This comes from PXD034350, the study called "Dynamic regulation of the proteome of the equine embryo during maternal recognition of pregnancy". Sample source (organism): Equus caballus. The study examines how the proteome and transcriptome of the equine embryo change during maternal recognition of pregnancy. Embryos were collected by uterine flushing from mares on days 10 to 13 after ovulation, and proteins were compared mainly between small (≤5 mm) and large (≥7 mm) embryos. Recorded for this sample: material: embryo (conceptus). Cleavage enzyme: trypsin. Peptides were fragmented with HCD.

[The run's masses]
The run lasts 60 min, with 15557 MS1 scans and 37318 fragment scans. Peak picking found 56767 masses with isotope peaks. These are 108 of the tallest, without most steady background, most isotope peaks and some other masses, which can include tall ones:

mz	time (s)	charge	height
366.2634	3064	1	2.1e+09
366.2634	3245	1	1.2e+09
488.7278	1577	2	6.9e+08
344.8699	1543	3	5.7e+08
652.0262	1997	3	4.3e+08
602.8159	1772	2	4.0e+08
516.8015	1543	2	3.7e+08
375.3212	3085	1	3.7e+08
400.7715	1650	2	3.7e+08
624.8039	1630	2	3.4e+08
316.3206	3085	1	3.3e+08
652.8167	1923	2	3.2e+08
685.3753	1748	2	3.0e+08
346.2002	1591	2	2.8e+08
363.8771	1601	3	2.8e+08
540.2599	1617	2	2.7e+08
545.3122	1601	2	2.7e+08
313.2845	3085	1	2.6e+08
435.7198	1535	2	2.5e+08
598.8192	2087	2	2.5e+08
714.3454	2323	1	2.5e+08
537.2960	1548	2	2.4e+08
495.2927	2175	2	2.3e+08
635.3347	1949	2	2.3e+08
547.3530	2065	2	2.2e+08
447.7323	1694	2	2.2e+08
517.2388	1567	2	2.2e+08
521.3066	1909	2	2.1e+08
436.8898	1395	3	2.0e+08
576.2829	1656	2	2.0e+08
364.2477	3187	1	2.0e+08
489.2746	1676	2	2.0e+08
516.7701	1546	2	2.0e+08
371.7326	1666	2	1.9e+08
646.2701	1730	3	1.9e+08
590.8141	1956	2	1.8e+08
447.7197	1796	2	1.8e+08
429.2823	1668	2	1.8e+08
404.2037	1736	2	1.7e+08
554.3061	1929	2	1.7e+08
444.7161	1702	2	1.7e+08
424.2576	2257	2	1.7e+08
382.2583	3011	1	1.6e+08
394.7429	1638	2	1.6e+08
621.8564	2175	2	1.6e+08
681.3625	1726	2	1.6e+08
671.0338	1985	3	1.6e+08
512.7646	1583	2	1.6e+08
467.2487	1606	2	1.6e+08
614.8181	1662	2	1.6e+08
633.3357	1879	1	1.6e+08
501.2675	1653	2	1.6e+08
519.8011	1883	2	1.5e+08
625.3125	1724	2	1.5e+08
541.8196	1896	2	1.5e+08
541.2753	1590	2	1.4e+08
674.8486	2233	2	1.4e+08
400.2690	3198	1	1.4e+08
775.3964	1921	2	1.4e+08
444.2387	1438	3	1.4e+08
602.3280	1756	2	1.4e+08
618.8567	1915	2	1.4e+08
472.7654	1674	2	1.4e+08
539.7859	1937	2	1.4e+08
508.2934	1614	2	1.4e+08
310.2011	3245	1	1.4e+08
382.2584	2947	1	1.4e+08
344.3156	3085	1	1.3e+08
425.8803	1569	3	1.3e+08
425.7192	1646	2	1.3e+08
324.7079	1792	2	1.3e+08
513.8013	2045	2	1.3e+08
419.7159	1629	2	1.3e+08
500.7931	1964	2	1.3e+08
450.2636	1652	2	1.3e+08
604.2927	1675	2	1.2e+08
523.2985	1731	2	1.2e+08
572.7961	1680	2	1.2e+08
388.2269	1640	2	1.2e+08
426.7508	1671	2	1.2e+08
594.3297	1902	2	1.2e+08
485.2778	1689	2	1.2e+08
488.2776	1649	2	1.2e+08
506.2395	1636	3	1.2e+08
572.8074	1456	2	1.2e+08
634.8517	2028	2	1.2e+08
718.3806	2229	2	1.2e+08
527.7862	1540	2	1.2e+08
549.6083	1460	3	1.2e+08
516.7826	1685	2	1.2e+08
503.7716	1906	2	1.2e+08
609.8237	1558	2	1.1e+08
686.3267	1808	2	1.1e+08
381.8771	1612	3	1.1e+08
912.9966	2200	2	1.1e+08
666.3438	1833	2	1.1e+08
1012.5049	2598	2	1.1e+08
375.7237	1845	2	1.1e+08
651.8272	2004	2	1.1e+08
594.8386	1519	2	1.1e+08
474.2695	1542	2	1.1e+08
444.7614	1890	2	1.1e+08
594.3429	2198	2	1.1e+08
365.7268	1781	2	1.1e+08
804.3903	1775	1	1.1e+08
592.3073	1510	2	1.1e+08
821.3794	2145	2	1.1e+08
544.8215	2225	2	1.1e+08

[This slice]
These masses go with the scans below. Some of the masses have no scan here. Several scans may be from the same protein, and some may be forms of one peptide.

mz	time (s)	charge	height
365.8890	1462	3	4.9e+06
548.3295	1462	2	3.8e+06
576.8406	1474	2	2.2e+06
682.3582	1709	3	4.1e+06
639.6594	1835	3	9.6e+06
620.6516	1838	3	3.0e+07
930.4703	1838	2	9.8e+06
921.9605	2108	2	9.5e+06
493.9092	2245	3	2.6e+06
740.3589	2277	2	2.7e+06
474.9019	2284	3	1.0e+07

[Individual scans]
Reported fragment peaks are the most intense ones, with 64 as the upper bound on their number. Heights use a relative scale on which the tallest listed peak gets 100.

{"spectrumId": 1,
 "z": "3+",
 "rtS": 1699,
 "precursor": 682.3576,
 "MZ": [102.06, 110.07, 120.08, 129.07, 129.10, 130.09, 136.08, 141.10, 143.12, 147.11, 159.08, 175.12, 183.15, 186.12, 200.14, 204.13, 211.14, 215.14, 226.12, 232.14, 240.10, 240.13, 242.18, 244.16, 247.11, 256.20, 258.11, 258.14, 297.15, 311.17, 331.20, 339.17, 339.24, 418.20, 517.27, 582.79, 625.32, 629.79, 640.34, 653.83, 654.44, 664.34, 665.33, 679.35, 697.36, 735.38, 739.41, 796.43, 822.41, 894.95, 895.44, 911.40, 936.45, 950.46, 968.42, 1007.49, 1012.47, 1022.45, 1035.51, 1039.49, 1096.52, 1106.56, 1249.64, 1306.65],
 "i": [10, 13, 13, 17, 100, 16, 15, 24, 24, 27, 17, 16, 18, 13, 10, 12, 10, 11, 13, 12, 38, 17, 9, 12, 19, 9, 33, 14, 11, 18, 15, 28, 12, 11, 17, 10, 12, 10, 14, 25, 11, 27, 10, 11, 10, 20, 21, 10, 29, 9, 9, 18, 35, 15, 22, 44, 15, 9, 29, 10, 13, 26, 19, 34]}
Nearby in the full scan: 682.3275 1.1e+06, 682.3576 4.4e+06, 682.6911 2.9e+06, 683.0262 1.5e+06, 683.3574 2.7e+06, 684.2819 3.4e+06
Best hit: no confident match

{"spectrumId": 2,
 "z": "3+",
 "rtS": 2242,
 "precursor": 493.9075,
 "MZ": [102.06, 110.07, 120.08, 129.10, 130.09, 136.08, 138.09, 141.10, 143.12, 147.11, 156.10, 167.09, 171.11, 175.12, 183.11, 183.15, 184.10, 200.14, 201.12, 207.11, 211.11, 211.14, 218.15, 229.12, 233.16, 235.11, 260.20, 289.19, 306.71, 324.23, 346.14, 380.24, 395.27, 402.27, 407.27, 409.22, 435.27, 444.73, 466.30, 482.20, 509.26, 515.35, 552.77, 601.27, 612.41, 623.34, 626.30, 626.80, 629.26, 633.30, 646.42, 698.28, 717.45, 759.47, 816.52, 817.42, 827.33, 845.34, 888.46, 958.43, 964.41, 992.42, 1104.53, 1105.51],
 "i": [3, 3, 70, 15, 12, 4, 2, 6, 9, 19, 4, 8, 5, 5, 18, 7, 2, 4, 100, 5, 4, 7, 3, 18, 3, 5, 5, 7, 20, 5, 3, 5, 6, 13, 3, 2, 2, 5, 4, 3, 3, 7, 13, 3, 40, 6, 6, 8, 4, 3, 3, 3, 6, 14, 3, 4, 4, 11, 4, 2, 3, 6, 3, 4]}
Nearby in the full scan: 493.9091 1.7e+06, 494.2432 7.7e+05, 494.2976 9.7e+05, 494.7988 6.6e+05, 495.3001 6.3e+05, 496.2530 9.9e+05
Best hit: DLFSEAH(+57.02)SEFLK
Estimated confidence: 90%
Protein: Protein disulfide-isomerase (PDIA3, A0A9L0SBW6)
Assignments: 147.11 (y(1)), 260.20 (y(2)), 407.27 (y(3)), 623.34 (y(5)), 817.42 (y(6)), 409.22 (y(6)^2), 888.46 (y(7)), 444.73 (y(7)^2), 509.26 (y(8)^2), 1104.53 (y(9)), 552.77 (y(9)^2), 626.30 (y(10)^2), 229.12 (b(2)), 129.10 (y(1)-18), 130.09 (y(1)-17), 211.11 (b(2)-18), 201.12 (a(2)), 207.11 (int FS-28), 235.11 (int FS), 482.20 (int SEAH(+57.02)), 102.06 (Imm-E), 110.07 (Imm-H), 120.08 (Imm-F), 626.80 (y(10)^2 M+1)

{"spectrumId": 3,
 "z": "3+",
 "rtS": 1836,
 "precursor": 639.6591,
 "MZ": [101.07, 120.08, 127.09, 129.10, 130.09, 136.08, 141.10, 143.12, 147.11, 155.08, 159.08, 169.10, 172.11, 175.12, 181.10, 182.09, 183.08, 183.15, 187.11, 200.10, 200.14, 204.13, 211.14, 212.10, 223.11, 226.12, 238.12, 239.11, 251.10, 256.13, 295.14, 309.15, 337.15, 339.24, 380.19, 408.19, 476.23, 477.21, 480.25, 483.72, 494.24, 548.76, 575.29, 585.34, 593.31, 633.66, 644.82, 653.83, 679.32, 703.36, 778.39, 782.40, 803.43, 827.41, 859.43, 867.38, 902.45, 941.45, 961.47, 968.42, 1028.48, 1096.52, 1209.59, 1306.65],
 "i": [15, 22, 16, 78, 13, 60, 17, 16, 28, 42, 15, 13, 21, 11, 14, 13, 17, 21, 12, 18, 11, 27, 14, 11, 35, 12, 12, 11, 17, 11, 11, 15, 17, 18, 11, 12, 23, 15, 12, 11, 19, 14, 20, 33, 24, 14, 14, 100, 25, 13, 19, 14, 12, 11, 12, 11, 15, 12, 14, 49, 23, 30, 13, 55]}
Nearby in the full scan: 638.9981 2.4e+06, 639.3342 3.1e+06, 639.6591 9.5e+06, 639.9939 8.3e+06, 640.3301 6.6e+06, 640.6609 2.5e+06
Best hit: QAGPASVPLKTEEEFE(+57.02)K
Estimated confidence: 65%
Alternatives: something else (confidence 35%)
Protein: Protein disulfide-isomerase (PDIA3, A0A9L0SBW6), if the peptide is right
Assignments: 147.11 (y(1)), 480.25 (y(3)), 867.38 (y(6)), 968.42 (y(7)), 1096.52 (y(8)), 548.76 (y(8)^2), 1209.59 (y(9)), 1306.65 (y(10)), 653.83 (y(10)^2), 703.36 (y(11)^2), 782.40 (y(13)^2), 859.43 (y(15)^2), 200.10 (b(2)), 129.10 (y(1)-18), 130.09 (y(1)-17), 644.82 (y(10)-18^2), 182.09 (b(2)-18), 183.08 (b(2)-17), 239.11 (b(3)-18), 337.15 (b(4)-17), 408.19 (b(5)-17), 494.24 (b(6)-18), 593.31 (b(7)-18), 803.43 (b(9)-18), 101.07 (a(1)), 172.11 (a(2)), 633.66 (prec-18^3), 127.09 (int GP-28), 141.10 (int PA-28), 155.08 (int GP), 159.08 (int AS), 169.10 (int PA), 183.15 (int PL-28), 187.11 (int SV), 211.14 (int PL), 226.12 (int AGP), 238.12 (int PAS-18), 256.13 (int PAS), 339.24 (int PLK), 120.08 (Imm-F)

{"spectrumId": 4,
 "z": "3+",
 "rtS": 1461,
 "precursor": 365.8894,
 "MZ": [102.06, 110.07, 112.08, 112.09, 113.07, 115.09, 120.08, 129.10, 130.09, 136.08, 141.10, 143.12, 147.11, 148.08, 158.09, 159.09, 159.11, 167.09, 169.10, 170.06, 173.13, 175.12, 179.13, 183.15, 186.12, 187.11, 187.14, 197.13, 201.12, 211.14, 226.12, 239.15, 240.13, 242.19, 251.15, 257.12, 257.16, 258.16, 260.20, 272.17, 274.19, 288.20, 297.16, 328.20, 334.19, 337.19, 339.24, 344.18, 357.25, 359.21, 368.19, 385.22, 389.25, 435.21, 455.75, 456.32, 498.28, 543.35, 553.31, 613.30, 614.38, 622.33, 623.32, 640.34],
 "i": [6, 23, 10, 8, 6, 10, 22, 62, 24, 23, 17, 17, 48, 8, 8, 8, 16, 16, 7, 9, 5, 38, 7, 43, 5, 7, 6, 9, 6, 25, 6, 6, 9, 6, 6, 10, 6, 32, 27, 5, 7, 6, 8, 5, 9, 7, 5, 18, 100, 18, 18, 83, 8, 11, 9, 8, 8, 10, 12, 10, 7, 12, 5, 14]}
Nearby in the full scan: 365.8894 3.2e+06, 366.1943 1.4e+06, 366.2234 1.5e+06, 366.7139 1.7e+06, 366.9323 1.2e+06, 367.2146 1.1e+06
Best hit: KQAGPASVPLK
Estimated confidence: 99%
Protein: Protein disulfide-isomerase (PDIA3, A0A9L0SBW6)
Assignments: 147.11 (y(1)), 260.20 (y(2)), 357.25 (y(3)), 179.13 (y(3)^2), 456.32 (y(4)), 543.35 (y(5)), 614.38 (y(6)), 257.16 (b(2)), 328.20 (b(3)), 385.22 (b(4)), 553.31 (b(6)), 640.34 (b(7)), 129.10 (y(1)-18), 130.09 (y(1)-17), 242.19 (y(2)-18), 339.24 (y(3)-18), 239.15 (b(2)-18), 240.13 (b(2)-17), 120.08 (b(2)-18^2), 368.19 (b(4)-17), 622.33 (b(7)-18), 141.10 (int PA-28), 159.11 (int SV-28), 169.10 (int PA), 183.15 (int PL-28), 187.11 (int SV), 197.13 (int VP), 211.14 (int PL), 226.12 (int AGP), 257.12 (int QAG), 297.16 (int AGPA)

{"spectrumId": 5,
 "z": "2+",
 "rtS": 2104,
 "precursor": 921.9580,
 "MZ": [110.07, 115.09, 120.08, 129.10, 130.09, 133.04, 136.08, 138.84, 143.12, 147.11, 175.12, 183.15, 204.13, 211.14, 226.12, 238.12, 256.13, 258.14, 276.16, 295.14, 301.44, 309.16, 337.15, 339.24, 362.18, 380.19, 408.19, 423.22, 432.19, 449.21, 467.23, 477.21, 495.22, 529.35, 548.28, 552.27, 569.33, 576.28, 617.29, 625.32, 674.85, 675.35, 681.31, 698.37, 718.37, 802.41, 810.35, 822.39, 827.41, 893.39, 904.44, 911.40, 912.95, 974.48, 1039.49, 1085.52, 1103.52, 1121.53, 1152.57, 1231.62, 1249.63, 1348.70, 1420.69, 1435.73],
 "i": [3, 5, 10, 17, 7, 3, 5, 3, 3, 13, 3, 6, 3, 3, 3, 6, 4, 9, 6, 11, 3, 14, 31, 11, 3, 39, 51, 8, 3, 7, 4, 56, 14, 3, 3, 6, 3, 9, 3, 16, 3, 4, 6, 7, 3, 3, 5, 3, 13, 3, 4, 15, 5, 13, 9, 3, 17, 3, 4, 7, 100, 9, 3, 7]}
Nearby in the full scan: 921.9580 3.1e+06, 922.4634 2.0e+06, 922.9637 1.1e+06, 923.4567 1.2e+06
Best hit: (-17.03)-QAGPASVPLKTEEEFEK
Estimated confidence: 99%
Protein: Protein disulfide-isomerase (PDIA3, A0A9L0SBW6)
Assignments: 147.11 (y(1)), 276.16 (y(2)), 423.22 (y(3)), 552.27 (y(4)), 681.31 (y(5)), 810.35 (y(6)), 911.40 (y(7)), 1039.49 (y(8)), 1152.57 (y(9)), 1249.63 (y(10)), 625.32 (y(10)^2), 1348.70 (y(11)), 674.85 (y(11)^2), 1435.73 (y(12)), 718.37 (y(12)^2), 802.41 (y(14)^2), 337.15 (b(4)), 408.19 (b(5)), 495.22 (b(6)), 1420.69 (b(14)), 129.10 (y(1)-18), 130.09 (y(1)-17), 258.14 (y(2)-18), 893.39 (y(7)-18), 1231.62 (y(10)-18), 477.21 (b(6)-18), 576.28 (b(7)-18), 309.16 (a(4)), 380.19 (a(5)), 467.23 (a(6)), 912.95 (prec-18^2), 183.15 (int PL-28), 211.14 (int PL), 226.12 (int AGP), 238.12 (int PAS-18), 256.13 (int PAS), 339.24 (int PLK), 569.33 (int PLKTE), 698.37 (int PLKTEE), 120.08 (Imm-F), 675.35 (y(11)^2 M+1)

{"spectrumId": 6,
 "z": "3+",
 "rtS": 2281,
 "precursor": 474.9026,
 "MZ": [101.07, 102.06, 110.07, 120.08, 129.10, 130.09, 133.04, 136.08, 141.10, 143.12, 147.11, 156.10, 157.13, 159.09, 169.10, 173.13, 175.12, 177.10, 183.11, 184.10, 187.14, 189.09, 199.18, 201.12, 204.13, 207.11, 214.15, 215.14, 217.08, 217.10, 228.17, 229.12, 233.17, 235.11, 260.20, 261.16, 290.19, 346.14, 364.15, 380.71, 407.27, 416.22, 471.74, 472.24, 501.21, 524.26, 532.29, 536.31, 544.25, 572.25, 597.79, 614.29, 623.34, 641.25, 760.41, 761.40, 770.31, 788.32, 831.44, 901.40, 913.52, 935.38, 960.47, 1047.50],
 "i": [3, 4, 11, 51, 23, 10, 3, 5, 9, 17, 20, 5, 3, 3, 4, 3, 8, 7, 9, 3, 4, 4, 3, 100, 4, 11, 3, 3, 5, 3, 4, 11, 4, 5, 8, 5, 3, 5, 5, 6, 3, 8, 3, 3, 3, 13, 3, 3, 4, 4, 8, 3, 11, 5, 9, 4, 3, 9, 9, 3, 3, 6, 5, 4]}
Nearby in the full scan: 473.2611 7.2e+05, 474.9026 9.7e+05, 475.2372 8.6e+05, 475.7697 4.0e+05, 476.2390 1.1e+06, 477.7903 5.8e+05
Compared with scan 2, this peptide measures about 57.01 Da lighter. The peaks in common include scan 2's b(2), y(1), y(2), y(3) and y(5). Moved by the same mass, divided by the ion's charge: scan 2's y(6)^2 to 380.71, y(7) to 831.44, y(7)^2 to 416.22, y(9) to 1047.50, y(9)^2 to 524.26.
Best hit: DLFSEAHSEFLK
Estimated confidence: 99%
Protein: Protein disulfide-isomerase (PDIA3, A0A9L0SBW6)
Assignments: 147.11 (y(1)), 260.20 (y(2)), 407.27 (y(3)), 204.13 (y(3)^2), 536.31 (y(4)), 623.34 (y(5)), 380.71 (y(6)^2), 831.44 (y(7)), 416.22 (y(7)^2), 960.47 (y(8)), 1047.50 (y(9)), 524.26 (y(9)^2), 597.79 (y(10)^2), 229.12 (b(2)), 129.10 (y(1)-18), 130.09 (y(1)-17), 471.74 (y(8)-18^2), 201.12 (a(2)), 189.09 (int SE-28), 207.11 (int FS-28), 217.08 (int SE), 235.11 (int FS), 346.14 (int FSE-18), 364.15 (int FSE), 501.21 (int HSEF), 102.06 (Imm-E), 110.07 (Imm-H), 120.08 (Imm-F)

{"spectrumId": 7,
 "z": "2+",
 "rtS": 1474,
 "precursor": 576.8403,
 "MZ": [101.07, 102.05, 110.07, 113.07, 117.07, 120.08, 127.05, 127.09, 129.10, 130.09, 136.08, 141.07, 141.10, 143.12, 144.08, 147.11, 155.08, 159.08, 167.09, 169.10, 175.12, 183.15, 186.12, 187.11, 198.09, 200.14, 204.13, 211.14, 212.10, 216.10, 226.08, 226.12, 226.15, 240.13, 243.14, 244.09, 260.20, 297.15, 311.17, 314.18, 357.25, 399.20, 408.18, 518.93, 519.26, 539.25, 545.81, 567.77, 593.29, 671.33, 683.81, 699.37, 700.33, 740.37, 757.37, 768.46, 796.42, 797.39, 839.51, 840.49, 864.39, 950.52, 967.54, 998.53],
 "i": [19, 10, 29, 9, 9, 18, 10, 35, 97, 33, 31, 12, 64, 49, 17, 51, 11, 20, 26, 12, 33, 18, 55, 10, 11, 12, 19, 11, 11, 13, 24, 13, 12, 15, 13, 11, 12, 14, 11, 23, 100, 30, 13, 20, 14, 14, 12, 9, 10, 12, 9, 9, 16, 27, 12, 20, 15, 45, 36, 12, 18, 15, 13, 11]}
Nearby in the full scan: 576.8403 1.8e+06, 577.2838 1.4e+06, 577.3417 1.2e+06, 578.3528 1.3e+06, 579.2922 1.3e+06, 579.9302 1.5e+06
Against scan 4, the neutral mass is about 57.02 Da heavier. The peaks in common include that scan's y(1), y(2) and y(3). Shifted by that mass: scan 4's b(2) to 314.18.
Best hit: (+57.02)-KQAGPASVPLK
Estimated confidence: 60%
Alternatives: K(+57.02)QAGPASVPLK (confidence 30%)
The peaks do not settle the modification site.
Protein: Protein disulfide-isomerase (PDIA3, A0A9L0SBW6)
Assignments, taking the likeliest candidate: 147.11 (y(1)), 260.20 (y(2)), 357.25 (y(3)), 768.46 (y(8)), 839.51 (y(9)), 967.54 (y(10)), 186.12 (b(1)), 314.18 (b(2)), 796.42 (b(8)), 129.10 (y(1)-18), 130.09 (y(1)-17), 950.52 (y(10)-17), 297.15 (b(2)-17), 593.29 (b(6)-17), 226.12 (int AGP), 101.07 (Imm-Q)

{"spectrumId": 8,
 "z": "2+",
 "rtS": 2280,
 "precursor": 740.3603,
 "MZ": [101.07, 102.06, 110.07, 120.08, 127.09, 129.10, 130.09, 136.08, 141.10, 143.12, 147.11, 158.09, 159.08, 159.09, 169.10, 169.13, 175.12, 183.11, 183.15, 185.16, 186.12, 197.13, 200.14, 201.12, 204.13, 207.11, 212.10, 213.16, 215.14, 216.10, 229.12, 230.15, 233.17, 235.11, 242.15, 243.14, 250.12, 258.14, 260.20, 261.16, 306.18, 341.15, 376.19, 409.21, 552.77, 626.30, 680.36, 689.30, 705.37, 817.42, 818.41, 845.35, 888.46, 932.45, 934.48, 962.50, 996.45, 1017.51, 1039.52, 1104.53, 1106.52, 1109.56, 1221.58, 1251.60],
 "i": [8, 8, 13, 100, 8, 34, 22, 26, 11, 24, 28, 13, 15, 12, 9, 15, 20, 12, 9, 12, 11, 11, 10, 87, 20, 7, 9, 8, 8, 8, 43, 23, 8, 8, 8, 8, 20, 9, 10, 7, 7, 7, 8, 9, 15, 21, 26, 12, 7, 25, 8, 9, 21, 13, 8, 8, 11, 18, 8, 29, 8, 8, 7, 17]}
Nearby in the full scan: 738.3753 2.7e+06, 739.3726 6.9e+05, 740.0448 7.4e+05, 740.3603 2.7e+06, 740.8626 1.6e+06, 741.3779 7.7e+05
The same neutral mass as scan 2, in a different charge state. A modification may sit on another residue here, which would move the fragments between the two sites. Recurring here: that scan's y(1), y(2), y(6), y(6)^2, y(7), y(9), y(9)^2 and y(10)^2.
Best hit: DLFSEAHSE(+57.02)FLK
Estimated confidence: 70%
Alternatives: something else (confidence 30%)
Protein: Protein disulfide-isomerase (PDIA3, A0A9L0SBW6), if the peptide is right
Assignments: 147.11 (y(1)), 260.20 (y(2)), 680.36 (y(5)), 817.42 (y(6)), 409.21 (y(6)^2), 888.46 (y(7)), 1017.51 (y(8)), 1104.53 (y(9)), 552.77 (y(9)^2), 1251.60 (y(10)), 626.30 (y(10)^2), 229.12 (b(2)), 376.19 (b(3)), 129.10 (y(1)-18), 130.09 (y(1)-17), 201.12 (a(2)), 207.11 (int FS-28), 233.17 (int LF-28), 235.11 (int FS), 261.16 (int LF), 102.06 (Imm-E), 110.07 (Imm-H), 120.08 (Imm-F)

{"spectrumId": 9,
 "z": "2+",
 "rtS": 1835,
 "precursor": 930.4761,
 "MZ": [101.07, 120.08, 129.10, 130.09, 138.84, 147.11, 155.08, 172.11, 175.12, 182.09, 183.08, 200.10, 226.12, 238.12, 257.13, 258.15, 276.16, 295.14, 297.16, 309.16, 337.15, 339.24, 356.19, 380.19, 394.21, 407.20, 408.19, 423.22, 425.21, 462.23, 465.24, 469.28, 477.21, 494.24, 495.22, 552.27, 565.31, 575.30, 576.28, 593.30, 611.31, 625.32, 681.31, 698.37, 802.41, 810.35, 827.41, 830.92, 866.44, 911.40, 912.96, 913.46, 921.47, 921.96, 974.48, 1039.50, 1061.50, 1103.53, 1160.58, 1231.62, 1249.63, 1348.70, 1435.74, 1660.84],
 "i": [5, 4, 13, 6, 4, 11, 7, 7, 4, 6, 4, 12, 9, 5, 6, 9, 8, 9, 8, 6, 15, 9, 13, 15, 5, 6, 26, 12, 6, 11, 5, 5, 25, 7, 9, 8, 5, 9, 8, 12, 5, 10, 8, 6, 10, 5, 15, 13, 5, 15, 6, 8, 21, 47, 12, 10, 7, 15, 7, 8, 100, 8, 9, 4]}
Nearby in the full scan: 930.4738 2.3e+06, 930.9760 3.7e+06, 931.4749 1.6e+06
Compared with scan 5, this peptide measures about 17.04 Da heavier. Shared peaks include that scan's y(6), y(7), y(8), y(10), y(10)^2, y(11), y(12) and y(14)^2. Moved by the same mass: that scan's b(5) to 425.21.
Best hit: QAGPASVPLKTEEEFEK
Estimated confidence: 99%
Protein: Protein disulfide-isomerase (PDIA3, A0A9L0SBW6)
Assignments: 147.11 (y(1)), 276.16 (y(2)), 423.22 (y(3)), 552.27 (y(4)), 681.31 (y(5)), 810.35 (y(6)), 911.40 (y(7)), 1039.50 (y(8)), 1249.63 (y(10)), 625.32 (y(10)^2), 1348.70 (y(11)), 1435.74 (y(12)), 802.41 (y(14)^2), 1660.84 (y(15)), 830.92 (y(15)^2), 866.44 (y(16)^2), 200.10 (b(2)), 257.13 (b(3)), 425.21 (b(5)), 611.31 (b(7)), 129.10 (y(1)-18), 130.09 (y(1)-17), 258.15 (y(2)-18), 1231.62 (y(10)-18), 182.09 (b(2)-18), 183.08 (b(2)-17), 337.15 (b(4)-17), 407.20 (b(5)-18), 408.19 (b(5)-17), 494.24 (b(6)-18), 495.22 (b(6)-17), 593.30 (b(7)-18), 101.07 (a(1)), 172.11 (a(2)), 921.47 (prec-18^2), 921.96 (prec-17^2), 155.08 (int GP), 226.12 (int AGP), 297.16 (int AGPA), 339.24 (int PLK), 698.37 (int PLKTEE), 120.08 (Imm-F)

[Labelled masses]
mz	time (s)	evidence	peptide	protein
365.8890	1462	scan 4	KQAGPASVPLK	PDIA3
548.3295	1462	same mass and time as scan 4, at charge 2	KQAGPASVPLK	PDIA3
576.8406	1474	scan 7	(+57.02)-KQAGPASVPLK (site uncertain)	PDIA3
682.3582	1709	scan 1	unknown	-
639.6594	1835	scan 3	QAGPASVPLKTEEEFE(+57.02)K (uncertain)	PDIA3, if the peptide is right
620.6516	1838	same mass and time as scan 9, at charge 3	QAGPASVPLKTEEEFEK	PDIA3
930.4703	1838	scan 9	QAGPASVPLKTEEEFEK	PDIA3
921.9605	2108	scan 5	(-17.03)-QAGPASVPLKTEEEFEK	PDIA3
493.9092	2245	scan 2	DLFSEAH(+57.02)SEFLK	PDIA3
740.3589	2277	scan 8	DLFSEAHSE(+57.02)FLK (uncertain)	PDIA3, if the peptide is right
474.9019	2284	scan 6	DLFSEAHSEFLK	PDIA3

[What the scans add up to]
- Scans 2, 4, 5, 6, 7 and 9: 3 peptides of Protein disulfide-isomerase (PDIA3, A0A9L0SBW6). These scans cover residues 130-147 and 162-173 of its 512 residues. Scans 3 and 8 may belong here too.